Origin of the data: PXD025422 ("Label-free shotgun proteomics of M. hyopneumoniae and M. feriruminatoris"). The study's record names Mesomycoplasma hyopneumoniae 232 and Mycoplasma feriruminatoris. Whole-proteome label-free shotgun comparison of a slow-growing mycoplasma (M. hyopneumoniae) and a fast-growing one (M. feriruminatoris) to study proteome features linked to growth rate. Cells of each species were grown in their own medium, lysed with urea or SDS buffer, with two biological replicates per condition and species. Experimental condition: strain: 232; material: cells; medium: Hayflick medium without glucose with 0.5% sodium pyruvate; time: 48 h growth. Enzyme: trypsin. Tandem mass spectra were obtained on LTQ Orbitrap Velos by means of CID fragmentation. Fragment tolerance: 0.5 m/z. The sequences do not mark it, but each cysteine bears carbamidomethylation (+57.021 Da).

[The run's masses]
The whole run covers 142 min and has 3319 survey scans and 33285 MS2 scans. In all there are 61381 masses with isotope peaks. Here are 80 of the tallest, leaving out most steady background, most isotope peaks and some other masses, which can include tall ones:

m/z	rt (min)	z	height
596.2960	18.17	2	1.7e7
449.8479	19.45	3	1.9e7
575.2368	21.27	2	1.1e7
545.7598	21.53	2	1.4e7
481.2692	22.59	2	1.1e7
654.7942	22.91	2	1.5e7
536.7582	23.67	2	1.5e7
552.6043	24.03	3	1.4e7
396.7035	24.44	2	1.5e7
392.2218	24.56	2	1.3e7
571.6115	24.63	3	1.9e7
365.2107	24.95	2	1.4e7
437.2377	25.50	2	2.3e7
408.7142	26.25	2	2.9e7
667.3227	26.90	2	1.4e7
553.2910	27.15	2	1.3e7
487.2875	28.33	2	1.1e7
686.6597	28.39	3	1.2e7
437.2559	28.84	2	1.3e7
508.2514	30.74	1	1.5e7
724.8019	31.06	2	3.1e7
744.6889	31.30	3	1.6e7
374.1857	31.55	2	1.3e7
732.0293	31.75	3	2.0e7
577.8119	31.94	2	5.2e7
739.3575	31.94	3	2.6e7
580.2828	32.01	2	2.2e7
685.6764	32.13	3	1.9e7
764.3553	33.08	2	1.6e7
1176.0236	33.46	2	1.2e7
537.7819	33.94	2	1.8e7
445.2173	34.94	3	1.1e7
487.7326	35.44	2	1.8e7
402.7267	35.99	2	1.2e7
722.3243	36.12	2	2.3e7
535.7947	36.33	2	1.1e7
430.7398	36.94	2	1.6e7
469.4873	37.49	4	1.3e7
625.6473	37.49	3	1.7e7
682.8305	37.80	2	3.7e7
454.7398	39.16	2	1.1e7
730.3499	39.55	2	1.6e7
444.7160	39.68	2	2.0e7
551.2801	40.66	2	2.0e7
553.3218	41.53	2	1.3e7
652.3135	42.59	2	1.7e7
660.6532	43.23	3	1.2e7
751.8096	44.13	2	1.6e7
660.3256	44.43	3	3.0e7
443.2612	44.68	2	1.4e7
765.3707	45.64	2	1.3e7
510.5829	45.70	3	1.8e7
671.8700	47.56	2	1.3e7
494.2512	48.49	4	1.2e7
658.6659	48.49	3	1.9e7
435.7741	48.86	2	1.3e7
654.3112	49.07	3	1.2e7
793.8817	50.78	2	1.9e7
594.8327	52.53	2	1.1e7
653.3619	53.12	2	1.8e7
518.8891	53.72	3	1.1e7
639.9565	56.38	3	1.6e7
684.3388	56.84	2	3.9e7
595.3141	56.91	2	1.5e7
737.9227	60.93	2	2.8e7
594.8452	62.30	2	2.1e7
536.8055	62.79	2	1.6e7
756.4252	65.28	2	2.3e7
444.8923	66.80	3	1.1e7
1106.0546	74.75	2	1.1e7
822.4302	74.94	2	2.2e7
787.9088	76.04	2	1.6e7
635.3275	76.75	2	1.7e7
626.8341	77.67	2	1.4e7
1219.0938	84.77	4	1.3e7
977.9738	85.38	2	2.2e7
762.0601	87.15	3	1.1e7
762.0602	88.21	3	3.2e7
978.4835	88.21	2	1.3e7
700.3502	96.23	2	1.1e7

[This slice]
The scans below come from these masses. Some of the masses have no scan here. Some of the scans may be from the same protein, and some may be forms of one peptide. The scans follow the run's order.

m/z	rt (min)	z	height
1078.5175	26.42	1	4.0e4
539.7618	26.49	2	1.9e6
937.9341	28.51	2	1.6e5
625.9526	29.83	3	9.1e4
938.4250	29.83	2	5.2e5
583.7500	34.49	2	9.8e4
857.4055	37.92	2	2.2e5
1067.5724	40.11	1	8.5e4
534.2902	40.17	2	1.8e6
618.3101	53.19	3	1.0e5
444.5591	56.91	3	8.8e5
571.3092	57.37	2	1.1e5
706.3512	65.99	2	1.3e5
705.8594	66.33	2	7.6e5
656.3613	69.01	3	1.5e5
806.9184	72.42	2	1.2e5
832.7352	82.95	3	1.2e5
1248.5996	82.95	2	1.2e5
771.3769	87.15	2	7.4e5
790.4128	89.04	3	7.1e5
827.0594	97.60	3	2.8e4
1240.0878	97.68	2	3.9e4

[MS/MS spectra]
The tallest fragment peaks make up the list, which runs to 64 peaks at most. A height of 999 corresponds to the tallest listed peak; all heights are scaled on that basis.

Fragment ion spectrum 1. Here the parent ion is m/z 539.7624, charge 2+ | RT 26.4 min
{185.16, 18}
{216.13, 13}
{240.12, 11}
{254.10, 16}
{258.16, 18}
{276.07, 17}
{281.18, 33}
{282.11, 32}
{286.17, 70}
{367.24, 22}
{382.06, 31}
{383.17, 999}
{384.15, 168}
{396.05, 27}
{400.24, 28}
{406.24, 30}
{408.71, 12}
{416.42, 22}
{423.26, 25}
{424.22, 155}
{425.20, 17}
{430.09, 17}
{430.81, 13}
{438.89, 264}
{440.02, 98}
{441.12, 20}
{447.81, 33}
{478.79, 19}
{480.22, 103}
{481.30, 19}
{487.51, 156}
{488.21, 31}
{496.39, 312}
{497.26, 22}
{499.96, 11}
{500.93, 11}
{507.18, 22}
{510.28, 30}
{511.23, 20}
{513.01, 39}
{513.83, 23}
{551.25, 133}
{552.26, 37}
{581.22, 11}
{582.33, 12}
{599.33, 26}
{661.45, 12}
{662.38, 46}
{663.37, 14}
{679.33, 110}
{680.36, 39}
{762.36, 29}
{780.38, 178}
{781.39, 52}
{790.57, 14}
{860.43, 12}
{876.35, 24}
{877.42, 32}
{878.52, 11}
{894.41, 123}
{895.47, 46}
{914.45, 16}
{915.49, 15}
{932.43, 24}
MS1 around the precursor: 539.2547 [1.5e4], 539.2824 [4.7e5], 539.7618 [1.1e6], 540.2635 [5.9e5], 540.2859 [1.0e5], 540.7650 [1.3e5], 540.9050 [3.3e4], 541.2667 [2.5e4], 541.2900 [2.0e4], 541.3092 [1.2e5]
Peaks accounted for: {"b3-H2O": 281.18, "b4-H2O": 382.06, "b4-NH3": 383.17, "b4-NH3 13C": 384.15, "b4": 400.24, "y3-NH3": 406.24, "y3": 423.26, "y8-H2O++": 438.89, "y8++": 447.81, "y4": 480.22, "y4 13C": 481.30, "y9-H2O++": 487.51, "y9++": 496.39, "b5-H2O": 510.28, "y5": 551.25, "y5 13C": 552.26, "b6": 599.33, "y6-NH3": 662.38, "y6-NH3 13C": 663.37, "y6": 679.33, "y6 13C": 680.36, "y7-H2O": 762.36, "y7": 780.38, "y7 13C": 781.39, "y8-H2O": 876.35, "y8-NH3": 877.42, "y8-NH3 13C": 878.52, "y8": 894.41, "y8 13C": 895.47, "b9": 932.43}
Hits: {"SPNTQAGFEK": "very strong, 99%"}
Source protein: DUF1410 domain-containing protein (mhp446, Q600K9, Mesomycoplasma hyopneumoniae)

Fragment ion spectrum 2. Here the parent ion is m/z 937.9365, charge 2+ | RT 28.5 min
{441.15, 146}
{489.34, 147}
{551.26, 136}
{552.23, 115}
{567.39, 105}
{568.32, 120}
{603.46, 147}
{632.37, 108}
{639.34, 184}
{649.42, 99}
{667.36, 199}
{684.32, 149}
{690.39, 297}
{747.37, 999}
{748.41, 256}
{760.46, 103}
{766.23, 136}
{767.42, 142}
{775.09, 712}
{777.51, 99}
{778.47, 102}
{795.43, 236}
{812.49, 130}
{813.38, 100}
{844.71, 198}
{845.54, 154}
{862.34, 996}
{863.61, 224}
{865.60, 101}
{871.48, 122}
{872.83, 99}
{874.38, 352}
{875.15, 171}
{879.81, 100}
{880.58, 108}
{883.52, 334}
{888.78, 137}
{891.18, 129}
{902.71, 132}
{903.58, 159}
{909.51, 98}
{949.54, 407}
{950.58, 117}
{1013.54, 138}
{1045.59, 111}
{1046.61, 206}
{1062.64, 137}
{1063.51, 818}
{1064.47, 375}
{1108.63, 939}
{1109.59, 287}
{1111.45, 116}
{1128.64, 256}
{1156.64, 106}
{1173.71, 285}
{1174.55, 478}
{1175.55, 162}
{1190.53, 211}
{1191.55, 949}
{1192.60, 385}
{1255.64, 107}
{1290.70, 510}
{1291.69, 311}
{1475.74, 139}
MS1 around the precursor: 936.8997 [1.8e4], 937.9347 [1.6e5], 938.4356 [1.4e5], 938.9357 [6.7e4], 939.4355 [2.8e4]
Peaks accounted for: {"y4": 489.34, "b6-H2O": 567.39, "b6-NH3": 568.32, "y5": 603.46, "b7-NH3": 667.36, "b7": 684.32, "y6": 690.39, "y7": 747.37, "y7 13C": 748.41, "b8-NH3 or y15++": 795.43, "b8": 812.49, "y8": 862.34, "b9-NH3": 909.51, "y9": 949.54, "y9 13C": 950.58, "b10": 1013.54, "y10": 1063.51, "y10 13C": 1064.47, "b11-NH3": 1111.45, "b11": 1128.64, "y11": 1191.55, "y11 13C": 1192.60, "b13-NH3": 1255.64, "y12": 1290.70, "y12 13C": 1291.69, "y14": 1475.74}
Hits: {"VGENGQVQNSN[+0.9840]GSNSNLR": "very strong, 99%"}
Source protein: DUF1410 domain-containing protein (mhp446, Q600K9, Mesomycoplasma hyopneumoniae)

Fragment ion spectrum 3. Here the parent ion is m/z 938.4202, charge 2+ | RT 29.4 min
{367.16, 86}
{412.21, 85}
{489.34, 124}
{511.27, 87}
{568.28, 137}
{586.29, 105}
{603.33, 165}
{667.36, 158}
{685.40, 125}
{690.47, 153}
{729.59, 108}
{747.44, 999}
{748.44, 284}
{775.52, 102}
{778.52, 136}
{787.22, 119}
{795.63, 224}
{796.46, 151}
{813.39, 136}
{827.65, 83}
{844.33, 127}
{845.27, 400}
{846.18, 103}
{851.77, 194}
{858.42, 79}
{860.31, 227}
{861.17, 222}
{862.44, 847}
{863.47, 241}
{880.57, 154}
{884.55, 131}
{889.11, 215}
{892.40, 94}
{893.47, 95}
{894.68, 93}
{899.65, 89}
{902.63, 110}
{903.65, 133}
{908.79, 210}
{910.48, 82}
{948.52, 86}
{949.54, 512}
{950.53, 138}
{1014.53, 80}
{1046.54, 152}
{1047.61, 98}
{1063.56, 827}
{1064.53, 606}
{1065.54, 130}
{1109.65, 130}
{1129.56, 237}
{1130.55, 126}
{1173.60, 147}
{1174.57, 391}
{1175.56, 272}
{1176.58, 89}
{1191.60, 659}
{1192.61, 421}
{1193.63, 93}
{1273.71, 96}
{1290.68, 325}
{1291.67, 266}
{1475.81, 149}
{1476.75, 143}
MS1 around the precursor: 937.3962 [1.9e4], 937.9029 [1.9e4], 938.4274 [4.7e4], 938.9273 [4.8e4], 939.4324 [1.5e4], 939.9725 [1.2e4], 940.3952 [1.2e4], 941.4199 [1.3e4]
Compared with scan 2, the neutral mass is about 0.97 Da heavier. Recurring here: scan 2's y6, y7, y8, y9, y10, y11, y12 and y14.
Peaks accounted for: {"y4": 489.34, "b6-H2O": 568.28, "b6": 586.29, "y5": 603.33, "b7-H2O": 667.36, "b7": 685.40, "y6": 690.47, "y7": 747.44, "y7 13C": 748.44, "b8": 813.39, "y8": 862.44, "y8 13C": 863.47, "y17++": 889.11, "b9-NH3": 910.48, "y9": 949.54, "y9 13C": 950.53, "b10": 1014.53, "y10-NH3": 1046.54, "y10-NH3 13C": 1047.61, "y10": 1063.56, "y10 13C": 1064.53, "b11": 1129.56, "b11 13C": 1130.55, "y11-H2O": 1173.60, "y11-NH3": 1174.57, "y11-NH3 13C": 1175.56, "y11": 1191.60, "y11 13C": 1192.61, "b13 or y12-NH3": 1273.71, "y12": 1290.68, "y12 13C": 1291.67, "y14": 1475.81, "y14 13C": 1476.75}
Hits: {"VGEN[+0.9840]GQVQNSN[+0.9840]GSNSNLR": "strong, 85%", "VGENGQ[+0.9840]VQNSN[+0.9840]GSNSNLR": "very weak, 10%"}
Source protein: DUF1410 domain-containing protein (mhp446, Q600K9, Mesomycoplasma hyopneumoniae)

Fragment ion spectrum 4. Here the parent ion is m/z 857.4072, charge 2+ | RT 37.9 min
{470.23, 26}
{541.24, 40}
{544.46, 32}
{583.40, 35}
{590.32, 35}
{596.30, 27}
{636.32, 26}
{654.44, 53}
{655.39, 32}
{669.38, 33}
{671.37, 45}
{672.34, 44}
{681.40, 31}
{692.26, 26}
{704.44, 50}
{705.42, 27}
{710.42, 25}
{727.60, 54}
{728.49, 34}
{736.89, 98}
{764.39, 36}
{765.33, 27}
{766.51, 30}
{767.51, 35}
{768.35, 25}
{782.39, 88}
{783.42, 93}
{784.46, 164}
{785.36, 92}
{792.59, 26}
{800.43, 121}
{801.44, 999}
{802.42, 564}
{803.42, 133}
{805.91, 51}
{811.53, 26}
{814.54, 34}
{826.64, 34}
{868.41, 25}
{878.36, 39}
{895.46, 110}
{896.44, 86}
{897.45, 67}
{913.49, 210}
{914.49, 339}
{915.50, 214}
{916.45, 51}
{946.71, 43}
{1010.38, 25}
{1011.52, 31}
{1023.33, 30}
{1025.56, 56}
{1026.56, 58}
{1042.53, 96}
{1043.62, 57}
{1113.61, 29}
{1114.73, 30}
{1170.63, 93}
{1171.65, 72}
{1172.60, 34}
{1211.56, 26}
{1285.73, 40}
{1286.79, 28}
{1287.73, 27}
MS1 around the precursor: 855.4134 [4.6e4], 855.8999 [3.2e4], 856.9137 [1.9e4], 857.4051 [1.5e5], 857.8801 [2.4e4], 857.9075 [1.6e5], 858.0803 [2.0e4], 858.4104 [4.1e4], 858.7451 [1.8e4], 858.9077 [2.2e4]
Peaks accounted for: {"y5": 590.32, "b7": 672.34, "y6": 704.44, "y6 13C": 705.42, "b8-H2O": 782.39, "y7-H2O or b8-NH3": 783.42, "y7-NH3": 784.46, "y7-NH3 13C": 785.36, "b8": 800.43, "y7": 801.44, "y7 13C": 802.42, "b9-H2O": 895.46, "b9": 913.49, "y8": 914.49, "y8 13C": 915.50, "y9-NH3": 1025.56, "y9": 1042.53, "y9 13C": 1043.62, "y10": 1113.61, "y11": 1170.63, "y11 13C": 1171.65, "b12": 1211.56, "y12": 1285.73, "y12 13C": 1286.79}
Hits: {"LEGEN[+0.9840]GAQLPNSNQNK": "strong, 95%"}
Source protein: DUF1410 domain-containing protein (mhp446, Q600K9, Mesomycoplasma hyopneumoniae)

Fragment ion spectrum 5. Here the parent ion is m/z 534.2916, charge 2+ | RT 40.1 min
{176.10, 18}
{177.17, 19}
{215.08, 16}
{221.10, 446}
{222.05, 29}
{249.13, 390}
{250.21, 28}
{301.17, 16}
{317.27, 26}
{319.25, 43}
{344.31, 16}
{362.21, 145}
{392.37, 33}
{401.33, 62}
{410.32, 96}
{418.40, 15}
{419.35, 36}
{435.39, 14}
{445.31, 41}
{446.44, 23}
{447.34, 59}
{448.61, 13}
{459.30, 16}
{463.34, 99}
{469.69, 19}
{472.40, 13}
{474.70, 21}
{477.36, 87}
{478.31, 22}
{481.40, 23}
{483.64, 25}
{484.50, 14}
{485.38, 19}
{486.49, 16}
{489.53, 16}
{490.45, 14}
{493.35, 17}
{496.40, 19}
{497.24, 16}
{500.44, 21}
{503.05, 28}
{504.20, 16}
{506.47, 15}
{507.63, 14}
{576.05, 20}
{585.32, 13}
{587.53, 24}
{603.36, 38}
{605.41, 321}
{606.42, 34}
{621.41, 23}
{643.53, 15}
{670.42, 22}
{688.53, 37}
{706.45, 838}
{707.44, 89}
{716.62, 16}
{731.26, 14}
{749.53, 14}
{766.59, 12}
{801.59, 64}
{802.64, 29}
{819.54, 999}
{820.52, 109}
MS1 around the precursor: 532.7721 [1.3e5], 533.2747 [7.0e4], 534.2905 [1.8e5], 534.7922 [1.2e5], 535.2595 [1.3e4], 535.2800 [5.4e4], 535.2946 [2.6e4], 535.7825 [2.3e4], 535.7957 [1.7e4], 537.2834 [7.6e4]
Peaks accounted for: {"a2": 221.10, "b2": 249.13, "y3": 319.25, "b3": 362.21, "y8++": 410.32, "b4-H2O": 445.31, "y4": 447.34, "b4": 463.34, "y5-H2O": 500.44, "y6-H2O": 587.53, "b6-H2O": 603.36, "y6": 605.41, "y6 13C": 606.42, "b6": 621.41, "y7-H2O": 688.53, "y7": 706.45, "y7 13C": 707.44, "y8-H2O": 801.59, "y8-H2O 13C": 802.64, "y8": 819.54, "y8 13C": 820.52}
Hits: {"TFITSAQTAK": "very strong, 99%"}
Source protein: DUF1410 domain-containing protein (mhp446, Q600K9, Mesomycoplasma hyopneumoniae)

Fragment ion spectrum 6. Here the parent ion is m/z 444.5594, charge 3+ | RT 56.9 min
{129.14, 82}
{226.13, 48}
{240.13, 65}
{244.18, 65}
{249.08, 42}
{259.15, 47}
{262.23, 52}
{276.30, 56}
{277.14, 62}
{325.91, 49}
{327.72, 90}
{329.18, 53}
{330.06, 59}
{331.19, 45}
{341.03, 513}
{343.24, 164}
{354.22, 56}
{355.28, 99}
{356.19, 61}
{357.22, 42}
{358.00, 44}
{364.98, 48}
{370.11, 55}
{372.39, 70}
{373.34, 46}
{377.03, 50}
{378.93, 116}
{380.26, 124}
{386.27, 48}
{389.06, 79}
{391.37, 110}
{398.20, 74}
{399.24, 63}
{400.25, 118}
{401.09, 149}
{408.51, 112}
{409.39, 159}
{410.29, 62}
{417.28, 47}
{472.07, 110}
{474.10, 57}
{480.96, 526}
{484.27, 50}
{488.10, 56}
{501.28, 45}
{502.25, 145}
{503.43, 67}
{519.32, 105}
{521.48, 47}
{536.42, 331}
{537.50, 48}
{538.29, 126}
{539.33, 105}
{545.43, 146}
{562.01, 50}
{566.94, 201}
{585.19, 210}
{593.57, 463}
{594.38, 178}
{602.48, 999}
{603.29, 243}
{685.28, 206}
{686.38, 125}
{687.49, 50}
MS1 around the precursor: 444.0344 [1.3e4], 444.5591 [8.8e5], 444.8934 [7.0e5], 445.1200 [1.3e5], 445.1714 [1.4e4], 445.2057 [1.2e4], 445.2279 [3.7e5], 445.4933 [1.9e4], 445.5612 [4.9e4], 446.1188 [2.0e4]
Peaks accounted for: {"y1-H2O": 129.14, "y2-H2O": 244.18, "y2": 262.23, "y5++": 343.24, "b3-H2O": 354.22, "b3-NH3": 355.28, "y3": 409.39, "y3 13C": 410.29, "y7++": 480.96, "b4-H2O": 501.28, "b4-NH3": 502.25, "b4": 519.32, "y4": 538.29, "y8++": 545.43, "b9++": 593.57, "y9++": 602.48, "y5": 685.28}
Hits: {"KNEFKFEFDK": "very strong, 99%"}
Source protein: DUF1410 domain-containing protein (mhp446, Q600K9, Mesomycoplasma hyopneumoniae)

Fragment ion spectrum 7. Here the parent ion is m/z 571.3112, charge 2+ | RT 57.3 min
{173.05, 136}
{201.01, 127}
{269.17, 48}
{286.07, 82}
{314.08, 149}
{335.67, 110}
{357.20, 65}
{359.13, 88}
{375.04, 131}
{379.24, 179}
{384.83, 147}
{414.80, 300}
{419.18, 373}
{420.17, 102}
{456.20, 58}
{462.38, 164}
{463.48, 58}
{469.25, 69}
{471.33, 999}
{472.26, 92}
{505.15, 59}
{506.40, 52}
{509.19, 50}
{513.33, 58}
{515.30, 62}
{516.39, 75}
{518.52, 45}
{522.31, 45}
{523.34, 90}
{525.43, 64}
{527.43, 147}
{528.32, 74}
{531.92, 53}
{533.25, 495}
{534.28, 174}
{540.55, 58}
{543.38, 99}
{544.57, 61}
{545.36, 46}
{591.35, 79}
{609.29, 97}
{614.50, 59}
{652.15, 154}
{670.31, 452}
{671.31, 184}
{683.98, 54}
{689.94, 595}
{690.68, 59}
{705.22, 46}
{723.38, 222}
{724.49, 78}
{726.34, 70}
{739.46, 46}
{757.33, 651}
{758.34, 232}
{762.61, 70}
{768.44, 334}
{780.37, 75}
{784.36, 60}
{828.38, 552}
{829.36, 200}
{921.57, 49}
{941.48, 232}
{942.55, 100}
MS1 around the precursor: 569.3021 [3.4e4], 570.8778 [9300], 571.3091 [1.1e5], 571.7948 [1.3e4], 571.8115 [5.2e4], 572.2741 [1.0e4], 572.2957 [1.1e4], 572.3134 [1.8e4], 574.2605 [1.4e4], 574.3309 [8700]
Peaks accounted for: {"a2": 173.05, "b2": 201.01, "a3": 286.07, "b3": 314.08, "y5++": 335.67, "a4": 357.20, "y6++": 379.24, "y7++": 414.80, "y3": 419.18, "y3 13C": 420.17, "y8-H2O++": 462.38, "y8++": 471.33, "b5": 472.26, "y4-H2O": 515.30, "y4": 533.25, "y4 13C": 534.28, "b6-H2O": 591.35, "b6": 609.29, "y5": 670.31, "y5 13C": 671.31, "b7": 723.38, "b7 13C": 724.49, "y6": 757.33, "y6 13C": 758.34, "y7": 828.38, "y7 13C": 829.36, "y8": 941.48, "y8 13C": 942.55}
Hits: {"SLLASHNPFR": "very strong, 99%"}
Source protein: DUF1410 domain-containing protein (mhp446, Q600K9, Mesomycoplasma hyopneumoniae)

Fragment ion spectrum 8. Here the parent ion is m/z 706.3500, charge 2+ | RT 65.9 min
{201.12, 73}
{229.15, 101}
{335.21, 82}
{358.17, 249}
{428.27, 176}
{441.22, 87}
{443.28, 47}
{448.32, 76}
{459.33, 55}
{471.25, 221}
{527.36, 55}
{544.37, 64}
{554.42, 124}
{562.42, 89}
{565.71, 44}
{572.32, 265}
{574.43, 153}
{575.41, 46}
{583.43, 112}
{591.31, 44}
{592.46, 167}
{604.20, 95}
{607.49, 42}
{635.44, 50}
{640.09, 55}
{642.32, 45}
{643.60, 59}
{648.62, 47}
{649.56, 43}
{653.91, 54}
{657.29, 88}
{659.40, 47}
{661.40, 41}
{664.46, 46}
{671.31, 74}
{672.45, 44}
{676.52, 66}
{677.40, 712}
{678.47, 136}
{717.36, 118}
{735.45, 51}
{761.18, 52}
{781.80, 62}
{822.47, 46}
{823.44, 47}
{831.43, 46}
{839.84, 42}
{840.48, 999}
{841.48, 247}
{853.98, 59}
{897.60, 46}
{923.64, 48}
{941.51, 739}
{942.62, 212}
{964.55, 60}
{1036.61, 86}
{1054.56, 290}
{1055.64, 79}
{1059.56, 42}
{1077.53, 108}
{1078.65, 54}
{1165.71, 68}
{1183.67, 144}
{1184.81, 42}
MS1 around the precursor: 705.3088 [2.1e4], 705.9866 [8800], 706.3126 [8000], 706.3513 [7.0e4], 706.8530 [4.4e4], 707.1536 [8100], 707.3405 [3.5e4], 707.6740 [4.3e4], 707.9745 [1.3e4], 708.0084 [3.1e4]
Peaks accounted for: {"a2": 201.12, "b2": 229.15, "y3": 335.21, "b3": 358.17, "a4": 443.28, "y4": 448.32, "b4": 471.25, "b5-H2O": 554.42, "y5": 562.42, "b5": 572.32, "y10-H2O++": 583.43, "y10++": 592.46, "y6-H2O": 659.40, "y6": 677.40, "y6 13C": 678.47, "b6-H2O": 717.36, "b6": 735.45, "y7-NH3": 823.44, "y7": 840.48, "y7 13C": 841.48, "y8": 941.51, "y8 13C": 942.62, "b8": 964.55, "y9-H2O": 1036.61, "y9": 1054.56, "y9 13C": 1055.64, "b9-H2O": 1059.56, "b9": 1077.53, "b9 13C": 1078.65, "y10": 1183.67, "y10 13C": 1184.81}
Hits: {"DIELTYN[+0.9840]NLSTK": "weak, 60%", "DIELTYNN[+0.9840]LSTK": "very weak, 35%"}
Source protein: DUF1410 domain-containing protein (mhp446, Q600K9, Mesomycoplasma hyopneumoniae)

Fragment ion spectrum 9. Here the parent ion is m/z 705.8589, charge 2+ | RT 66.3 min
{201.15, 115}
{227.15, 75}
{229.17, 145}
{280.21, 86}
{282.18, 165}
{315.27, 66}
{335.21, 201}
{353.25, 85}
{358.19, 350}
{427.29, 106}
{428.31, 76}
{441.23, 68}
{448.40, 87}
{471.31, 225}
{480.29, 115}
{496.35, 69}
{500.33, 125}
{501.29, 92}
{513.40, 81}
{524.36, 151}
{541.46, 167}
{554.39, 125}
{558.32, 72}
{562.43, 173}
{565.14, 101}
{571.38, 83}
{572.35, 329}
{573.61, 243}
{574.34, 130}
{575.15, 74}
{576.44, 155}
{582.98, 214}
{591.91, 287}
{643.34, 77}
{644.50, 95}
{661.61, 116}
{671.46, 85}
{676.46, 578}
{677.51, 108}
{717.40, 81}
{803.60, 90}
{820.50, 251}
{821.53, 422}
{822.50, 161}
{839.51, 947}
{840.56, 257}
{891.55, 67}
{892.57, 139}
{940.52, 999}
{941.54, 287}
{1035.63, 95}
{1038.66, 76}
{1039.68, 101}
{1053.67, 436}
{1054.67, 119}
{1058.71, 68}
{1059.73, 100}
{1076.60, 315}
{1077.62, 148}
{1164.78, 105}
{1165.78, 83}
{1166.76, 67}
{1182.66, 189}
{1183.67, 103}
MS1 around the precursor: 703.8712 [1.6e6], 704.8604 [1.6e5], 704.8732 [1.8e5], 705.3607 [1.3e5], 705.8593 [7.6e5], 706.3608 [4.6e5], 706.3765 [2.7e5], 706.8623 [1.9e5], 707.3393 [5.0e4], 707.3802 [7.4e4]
Peaks accounted for: {"a2": 201.15, "b2": 229.17, "y3": 335.21, "b3": 358.19, "y4": 448.40, "b4": 471.31, "b5-H2O": 554.39, "y5": 562.43, "b5": 572.35, "y10++": 591.91, "y6": 676.46, "y6 13C": 677.51, "b6-H2O": 717.40, "y7": 839.51, "y7 13C": 840.56, "y8": 940.52, "y8 13C": 941.54, "y9-H2O": 1035.63, "y9": 1053.67, "y9 13C": 1054.67, "b9-H2O": 1058.71, "b9": 1076.60, "b9 13C": 1077.62, "y10": 1182.66, "y10 13C": 1183.67}
Hits: {"DIELTYNNLSTK": "very strong, 99%"}
Source protein: DUF1410 domain-containing protein (mhp446, Q600K9, Mesomycoplasma hyopneumoniae)

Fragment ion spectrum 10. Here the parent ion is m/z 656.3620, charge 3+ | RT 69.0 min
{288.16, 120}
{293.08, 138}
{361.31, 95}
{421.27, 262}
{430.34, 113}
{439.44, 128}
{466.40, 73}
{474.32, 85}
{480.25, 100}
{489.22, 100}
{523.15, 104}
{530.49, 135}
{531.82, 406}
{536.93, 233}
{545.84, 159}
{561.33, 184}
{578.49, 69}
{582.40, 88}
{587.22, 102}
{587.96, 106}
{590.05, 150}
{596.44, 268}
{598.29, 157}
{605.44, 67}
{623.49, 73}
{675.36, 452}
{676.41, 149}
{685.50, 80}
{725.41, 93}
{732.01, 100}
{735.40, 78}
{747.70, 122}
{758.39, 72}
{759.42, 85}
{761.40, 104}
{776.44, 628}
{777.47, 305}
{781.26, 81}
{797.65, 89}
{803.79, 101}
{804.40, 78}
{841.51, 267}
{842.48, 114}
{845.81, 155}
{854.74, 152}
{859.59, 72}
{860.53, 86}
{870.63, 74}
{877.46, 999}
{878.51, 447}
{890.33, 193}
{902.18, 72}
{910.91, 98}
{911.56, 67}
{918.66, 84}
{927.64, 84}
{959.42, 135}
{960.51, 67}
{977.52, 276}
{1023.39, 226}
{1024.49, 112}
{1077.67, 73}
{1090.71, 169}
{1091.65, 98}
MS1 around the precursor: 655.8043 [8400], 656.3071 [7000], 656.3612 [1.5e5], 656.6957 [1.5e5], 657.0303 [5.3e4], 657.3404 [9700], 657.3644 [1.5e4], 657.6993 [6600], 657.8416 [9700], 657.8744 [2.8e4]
Peaks accounted for: {"y3": 361.31, "y8++": 439.44, "y4": 474.32, "b8-H2O++": 480.25, "b8++": 489.22, "b9-H2O++": 536.93, "b9++": 545.84, "y5": 561.33, "b10++": 596.44, "b5": 598.29, "y6": 675.36, "y6 13C": 676.41, "y12++": 685.50, "y7-H2O": 758.39, "y7-NH3": 759.42, "b6": 761.40, "y7": 776.44, "y7 13C": 777.47, "b14++": 804.40, "b15++": 854.74, "y15++": 870.63, "y8": 877.46, "y8 13C": 878.51, "b7": 890.33, "b16-H2O++": 902.18, "b16++": 910.91, "y16++": 927.64, "b8-H2O": 959.42, "b8-H2O 13C": 960.51, "b8": 977.52, "y10": 1077.67}
Hits: {"INKIEYESITTNSLTIK": "very strong, 99%"}
Source protein: DUF1410 domain-containing protein (mhp446, Q600K9, Mesomycoplasma hyopneumoniae)

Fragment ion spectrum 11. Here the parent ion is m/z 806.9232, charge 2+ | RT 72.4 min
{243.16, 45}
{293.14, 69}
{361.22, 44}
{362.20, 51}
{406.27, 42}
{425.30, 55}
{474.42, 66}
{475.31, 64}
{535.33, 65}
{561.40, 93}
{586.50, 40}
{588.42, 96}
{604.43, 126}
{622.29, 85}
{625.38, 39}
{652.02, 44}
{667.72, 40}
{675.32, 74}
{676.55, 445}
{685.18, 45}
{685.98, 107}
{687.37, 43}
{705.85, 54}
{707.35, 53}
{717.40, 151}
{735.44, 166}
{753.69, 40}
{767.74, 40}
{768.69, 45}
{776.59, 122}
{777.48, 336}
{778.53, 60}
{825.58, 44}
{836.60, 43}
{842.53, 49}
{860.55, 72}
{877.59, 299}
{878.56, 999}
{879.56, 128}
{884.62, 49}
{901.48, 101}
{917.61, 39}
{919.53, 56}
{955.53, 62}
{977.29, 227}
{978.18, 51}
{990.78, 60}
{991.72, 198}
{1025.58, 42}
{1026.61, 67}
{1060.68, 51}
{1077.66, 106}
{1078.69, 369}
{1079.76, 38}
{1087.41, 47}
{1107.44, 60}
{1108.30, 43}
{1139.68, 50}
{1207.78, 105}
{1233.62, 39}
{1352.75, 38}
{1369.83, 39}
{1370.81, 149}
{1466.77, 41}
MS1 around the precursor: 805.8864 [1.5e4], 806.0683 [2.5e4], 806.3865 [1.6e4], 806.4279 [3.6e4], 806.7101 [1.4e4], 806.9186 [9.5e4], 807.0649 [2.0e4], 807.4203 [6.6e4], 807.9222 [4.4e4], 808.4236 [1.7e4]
Against scan 10, the neutral mass is about 354.23 Da lighter. Recurring here: that scan's y3, y4, y5 and y12++.
Peaks accounted for: {"y3": 361.22, "b3": 406.27, "y4": 474.42, "b4": 535.33, "y5": 561.40, "b5-H2O or y11++": 604.43, "b5": 622.29, "y6": 676.55, "y12++": 685.98, "a6": 707.35, "b6-H2O": 717.40, "b6": 735.44, "y7": 777.48, "y7 13C": 778.53, "b7": 836.60, "y8-H2O": 860.55, "y8": 878.56, "y8 13C": 879.56, "b8-H2O": 919.53, "y9": 991.72, "y10-H2O": 1060.68, "y10": 1078.69, "y10 13C": 1079.76, "b10": 1139.68, "y11": 1207.78, "y12-H2O": 1352.75, "y12": 1370.81, "b13": 1466.77}
Hits: {"IEYESITTN[+0.9840]SLTIK": "strong, 95%"}
Source protein: DUF1410 domain-containing protein (mhp446, Q600K9, Mesomycoplasma hyopneumoniae)

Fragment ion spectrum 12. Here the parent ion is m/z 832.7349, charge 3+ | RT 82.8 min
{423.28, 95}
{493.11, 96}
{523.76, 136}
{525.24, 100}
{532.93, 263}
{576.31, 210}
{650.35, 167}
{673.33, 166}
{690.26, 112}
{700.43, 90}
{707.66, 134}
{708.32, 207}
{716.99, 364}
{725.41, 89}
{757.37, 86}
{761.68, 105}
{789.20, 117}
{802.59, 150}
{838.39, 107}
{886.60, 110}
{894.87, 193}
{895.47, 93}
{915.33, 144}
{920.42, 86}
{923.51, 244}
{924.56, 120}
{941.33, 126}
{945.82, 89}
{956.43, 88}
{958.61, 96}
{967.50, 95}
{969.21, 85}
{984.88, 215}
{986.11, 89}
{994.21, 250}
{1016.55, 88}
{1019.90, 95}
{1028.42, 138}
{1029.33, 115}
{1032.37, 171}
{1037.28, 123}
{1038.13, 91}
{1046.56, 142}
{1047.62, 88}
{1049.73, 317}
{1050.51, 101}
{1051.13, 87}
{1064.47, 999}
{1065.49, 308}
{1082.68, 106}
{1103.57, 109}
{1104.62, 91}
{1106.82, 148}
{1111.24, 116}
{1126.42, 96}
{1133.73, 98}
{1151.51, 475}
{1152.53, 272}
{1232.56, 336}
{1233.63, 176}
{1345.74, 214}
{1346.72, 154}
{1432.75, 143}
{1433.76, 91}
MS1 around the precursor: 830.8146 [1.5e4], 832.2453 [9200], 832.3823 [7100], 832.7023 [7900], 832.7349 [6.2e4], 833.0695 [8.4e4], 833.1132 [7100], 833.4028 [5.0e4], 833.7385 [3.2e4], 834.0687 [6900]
Peaks accounted for: {"b3": 423.28, "y10++": 532.93, "y11++": 576.31, "y6": 650.35, "b12++": 673.33, "b6": 708.32, "b13++": 716.99, "y8": 838.39, "y17++": 894.87, "b18-H2O++": 958.61, "y9 or b18++": 967.50, "y19++": 994.21, "b9 or b19++": 1032.37, "y10": 1064.47, "y10 13C": 1065.49, "b20++": 1082.68, "b10": 1103.57, "b10 13C": 1104.62, "y21++": 1111.24, "y11": 1151.51, "y11 13C": 1152.53, "b11": 1232.56, "b11 13C": 1233.63, "b12": 1345.74, "b12 13C": 1346.72, "b13": 1432.75, "b13 13C": 1433.76}
Hits: {"QFFSPTPNLAEISPESTSETSAR": "very strong, 98%"}
Source protein: DUF1410 domain-containing protein (mhp446, Q600K9, Mesomycoplasma hyopneumoniae)

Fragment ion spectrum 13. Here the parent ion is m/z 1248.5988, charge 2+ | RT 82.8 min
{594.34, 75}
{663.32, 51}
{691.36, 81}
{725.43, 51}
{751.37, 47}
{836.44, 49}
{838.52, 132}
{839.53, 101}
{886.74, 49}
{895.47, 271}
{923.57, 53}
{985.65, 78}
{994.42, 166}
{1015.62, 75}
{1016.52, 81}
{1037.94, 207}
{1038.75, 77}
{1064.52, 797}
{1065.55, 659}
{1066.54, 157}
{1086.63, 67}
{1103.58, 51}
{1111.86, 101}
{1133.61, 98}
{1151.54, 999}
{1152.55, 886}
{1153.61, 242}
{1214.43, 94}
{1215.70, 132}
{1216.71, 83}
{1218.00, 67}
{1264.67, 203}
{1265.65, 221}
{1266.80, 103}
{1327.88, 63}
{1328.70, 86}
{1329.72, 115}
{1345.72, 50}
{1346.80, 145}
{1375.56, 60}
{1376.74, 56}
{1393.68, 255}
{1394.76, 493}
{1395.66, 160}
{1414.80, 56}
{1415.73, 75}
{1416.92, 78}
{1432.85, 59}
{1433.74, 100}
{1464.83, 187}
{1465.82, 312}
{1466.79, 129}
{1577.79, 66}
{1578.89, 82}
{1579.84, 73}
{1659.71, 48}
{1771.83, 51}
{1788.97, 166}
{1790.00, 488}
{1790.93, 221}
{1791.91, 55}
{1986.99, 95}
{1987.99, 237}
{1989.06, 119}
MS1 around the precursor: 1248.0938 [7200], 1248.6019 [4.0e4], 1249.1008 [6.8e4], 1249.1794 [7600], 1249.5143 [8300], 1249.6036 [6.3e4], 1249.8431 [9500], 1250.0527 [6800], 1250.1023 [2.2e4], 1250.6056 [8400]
The same neutral mass as scan 12, in a different charge state and at about the same time. Shared peaks include that scan's b10, b12, b13, y8, y10 and y11.
Peaks accounted for: {"b6-NH3": 691.36, "y7": 751.37, "y8": 838.52, "b9-NH3": 1015.62, "y10": 1064.52, "y10 13C": 1065.55, "b10-NH3": 1086.63, "b10": 1103.58, "y11-H2O": 1133.61, "y11": 1151.54, "y11 13C": 1152.55, "b11-NH3": 1215.70, "b11-NH3 13C": 1216.71, "y12": 1264.67, "b12-H2O": 1327.88, "b12-NH3": 1328.70, "b12": 1345.72, "y13-H2O": 1375.56, "y13": 1393.68, "b13-H2O": 1414.80, "b13-NH3": 1415.73, "b13-NH3 13C": 1416.92, "b13": 1432.85, "y14": 1464.83, "y15": 1577.79, "y17-NH3": 1771.83, "y17": 1788.97, "y19": 1986.99}
Hits: {"QFFSPTPNLAEISPESTSETSAR": "very strong, 99%"}
Source protein: DUF1410 domain-containing protein (mhp446, Q600K9, Mesomycoplasma hyopneumoniae)

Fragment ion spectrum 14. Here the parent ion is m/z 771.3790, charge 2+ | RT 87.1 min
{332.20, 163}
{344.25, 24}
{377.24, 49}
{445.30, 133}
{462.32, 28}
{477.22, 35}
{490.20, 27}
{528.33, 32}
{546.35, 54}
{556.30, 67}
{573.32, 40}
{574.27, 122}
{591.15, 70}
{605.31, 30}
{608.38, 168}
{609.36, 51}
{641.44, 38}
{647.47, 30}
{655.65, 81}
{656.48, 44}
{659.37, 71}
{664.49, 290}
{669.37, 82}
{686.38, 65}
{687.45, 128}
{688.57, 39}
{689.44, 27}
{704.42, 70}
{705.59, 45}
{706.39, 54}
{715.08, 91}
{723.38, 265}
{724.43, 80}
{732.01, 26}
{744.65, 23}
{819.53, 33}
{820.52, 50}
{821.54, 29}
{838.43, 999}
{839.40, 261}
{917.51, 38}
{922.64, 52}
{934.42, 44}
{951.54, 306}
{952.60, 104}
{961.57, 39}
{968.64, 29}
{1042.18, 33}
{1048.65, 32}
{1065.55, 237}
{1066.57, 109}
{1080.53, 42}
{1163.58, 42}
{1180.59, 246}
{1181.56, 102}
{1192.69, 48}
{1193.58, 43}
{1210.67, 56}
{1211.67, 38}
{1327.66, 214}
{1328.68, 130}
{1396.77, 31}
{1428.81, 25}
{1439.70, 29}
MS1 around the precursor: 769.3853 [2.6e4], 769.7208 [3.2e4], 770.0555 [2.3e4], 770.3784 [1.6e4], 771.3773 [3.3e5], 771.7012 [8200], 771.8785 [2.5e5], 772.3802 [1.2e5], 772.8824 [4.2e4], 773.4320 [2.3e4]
Peaks accounted for: {"y3": 332.20, "b3-H2O": 344.25, "y4": 445.30, "b4": 477.22, "b5-H2O": 573.32, "b5-NH3": 574.27, "y5": 608.38, "y5 13C": 609.36, "y11++": 664.49, "b6-H2O": 686.38, "b6-NH3": 687.45, "b6-NH3 13C": 688.57, "b6": 704.42, "y6-NH3": 706.39, "y12++": 715.08, "y6": 723.38, "y6 13C": 724.43, "b7": 819.53, "y7": 838.43, "y7 13C": 839.40, "b8-NH3": 917.51, "b8": 934.42, "y8": 951.54, "y8 13C": 952.60, "y9": 1065.55, "y9 13C": 1066.57, "b9-NH3": 1080.53, "y10-NH3": 1163.58, "y10": 1180.59, "y10 13C": 1181.56, "b10-H2O": 1192.69, "b10": 1210.67, "b10 13C": 1211.67, "y11": 1327.66, "y11 13C": 1328.68, "y12": 1428.81}
Hits: {"LTFDNLDDYLGQK": "very strong, 99%"}
Source protein: DUF1410 domain-containing protein (mhp446, Q600K9, Mesomycoplasma hyopneumoniae)

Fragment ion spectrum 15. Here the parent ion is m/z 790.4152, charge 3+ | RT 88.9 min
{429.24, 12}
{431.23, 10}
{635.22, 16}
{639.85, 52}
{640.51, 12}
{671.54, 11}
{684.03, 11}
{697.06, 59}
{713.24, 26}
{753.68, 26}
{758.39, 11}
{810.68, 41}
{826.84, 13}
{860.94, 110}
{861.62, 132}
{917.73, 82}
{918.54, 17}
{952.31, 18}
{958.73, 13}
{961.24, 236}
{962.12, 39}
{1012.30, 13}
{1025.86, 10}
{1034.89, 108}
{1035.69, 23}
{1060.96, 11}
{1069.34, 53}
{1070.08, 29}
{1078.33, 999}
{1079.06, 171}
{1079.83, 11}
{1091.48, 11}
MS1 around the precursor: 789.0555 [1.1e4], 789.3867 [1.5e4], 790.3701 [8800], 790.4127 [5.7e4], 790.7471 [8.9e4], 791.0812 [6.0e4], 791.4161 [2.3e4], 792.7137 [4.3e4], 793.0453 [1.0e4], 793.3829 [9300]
Peaks accounted for: {"y11++": 639.85, "y12++": 697.06, "y13++": 753.68, "y14++": 810.68, "y15++": 860.94, "y16++": 917.73, "y17++": 961.24, "y18++": 1034.89, "y19++": 1078.33}
Hits: {"TISFSLTNLNPGDKYEIESLK": "very strong, 99%"}
Source protein: DUF1410 domain-containing protein (mhp446, Q600K9, Mesomycoplasma hyopneumoniae)

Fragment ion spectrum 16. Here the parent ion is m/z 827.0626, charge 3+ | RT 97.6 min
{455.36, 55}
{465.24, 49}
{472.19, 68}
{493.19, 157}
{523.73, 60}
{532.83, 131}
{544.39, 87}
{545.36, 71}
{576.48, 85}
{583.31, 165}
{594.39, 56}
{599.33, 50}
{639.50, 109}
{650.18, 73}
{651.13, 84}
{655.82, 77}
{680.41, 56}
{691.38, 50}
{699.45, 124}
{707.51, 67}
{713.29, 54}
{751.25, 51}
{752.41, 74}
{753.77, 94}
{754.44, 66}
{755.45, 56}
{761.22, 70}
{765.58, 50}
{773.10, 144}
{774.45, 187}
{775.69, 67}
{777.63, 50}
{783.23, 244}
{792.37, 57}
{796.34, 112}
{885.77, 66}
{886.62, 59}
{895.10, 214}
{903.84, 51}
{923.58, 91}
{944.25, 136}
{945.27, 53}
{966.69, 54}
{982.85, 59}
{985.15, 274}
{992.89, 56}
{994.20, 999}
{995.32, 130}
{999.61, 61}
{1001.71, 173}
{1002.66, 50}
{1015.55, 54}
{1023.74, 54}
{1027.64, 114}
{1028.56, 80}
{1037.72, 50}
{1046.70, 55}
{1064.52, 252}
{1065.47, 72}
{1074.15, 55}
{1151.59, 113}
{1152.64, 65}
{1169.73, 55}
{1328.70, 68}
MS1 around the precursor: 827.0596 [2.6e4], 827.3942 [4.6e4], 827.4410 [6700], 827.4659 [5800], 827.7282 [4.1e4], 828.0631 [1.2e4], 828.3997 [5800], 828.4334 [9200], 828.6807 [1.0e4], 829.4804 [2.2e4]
Compared with scan 12, the neutral mass is about 17.02 Da lighter. Shared peaks include that scan's y10, y10++, y11, y11++, y17++ and y19++. Shifted by that mass, divided by the ion's charge: scan 12's b6 to 691.38, b12 to 1328.70, b20++ to 1074.15.
Peaks accounted for: {"b4": 493.19, "y10++": 532.83, "y11++": 576.48, "b6": 691.38, "b13-H2O++": 699.45, "y7": 751.25, "y17++": 895.10, "y19-H2O++": 985.15, "y19++": 994.20, "b9": 1015.55, "b19++": 1023.74, "y20++": 1037.72, "y10": 1064.52, "y10 13C": 1065.47, "b20++": 1074.15, "y11": 1151.59, "y11 13C": 1152.64, "b12": 1328.70}
Hits: {"[-17.0265]-QFFSPTPNLAEISPESTSETSAR": "strong, 90%"}
Source protein: DUF1410 domain-containing protein (mhp446, Q600K9, Mesomycoplasma hyopneumoniae)

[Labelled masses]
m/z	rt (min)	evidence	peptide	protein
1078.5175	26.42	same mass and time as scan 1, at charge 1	SPNTQAGFEK	mhp446
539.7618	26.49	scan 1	SPNTQAGFEK	mhp446
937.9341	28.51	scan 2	VGENGQVQNSN[+0.9840]GSNSNLR	mhp446
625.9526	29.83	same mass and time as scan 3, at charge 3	VGEN[+0.9840]GQVQNSN[+0.9840]GSNSNLR (site uncertain)	mhp446
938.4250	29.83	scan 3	VGEN[+0.9840]GQVQNSN[+0.9840]GSNSNLR (site uncertain)	mhp446
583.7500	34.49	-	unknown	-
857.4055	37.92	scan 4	LEGEN[+0.9840]GAQLPNSNQNK	mhp446
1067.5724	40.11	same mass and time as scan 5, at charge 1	TFITSAQTAK	mhp446
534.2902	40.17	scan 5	TFITSAQTAK	mhp446
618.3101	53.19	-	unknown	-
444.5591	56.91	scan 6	KNEFKFEFDK	mhp446
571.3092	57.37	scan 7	SLLASHNPFR	mhp446
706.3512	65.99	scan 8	DIELTYN[+0.9840]NLSTK (site uncertain)	mhp446
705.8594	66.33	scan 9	DIELTYNNLSTK	mhp446
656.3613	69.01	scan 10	INKIEYESITTNSLTIK	mhp446
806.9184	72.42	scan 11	IEYESITTN[+0.9840]SLTIK	mhp446
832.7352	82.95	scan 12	QFFSPTPNLAEISPESTSETSAR	mhp446
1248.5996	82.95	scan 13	QFFSPTPNLAEISPESTSETSAR	mhp446
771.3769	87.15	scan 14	LTFDNLDDYLGQK	mhp446
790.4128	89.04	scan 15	TISFSLTNLNPGDKYEIESLK	mhp446
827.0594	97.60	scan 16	[-17.0265]-QFFSPTPNLAEISPESTSETSAR	mhp446
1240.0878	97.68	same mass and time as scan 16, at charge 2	[-17.0265]-QFFSPTPNLAEISPESTSETSAR	mhp446

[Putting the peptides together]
- Scans 1, 2, 3, 4, 5, 6, 7, 8, 9, 10, 11, 12, 13, 14, 15 and 16: 12 peptides of DUF1410 domain-containing protein (mhp446, Q600K9, Mesomycoplasma hyopneumoniae). These scans cover residues 1144-1161, 1205-1214, 1252-1303, 1319-1339, 1355-1397 and 1418-1433 of its 3834 residues.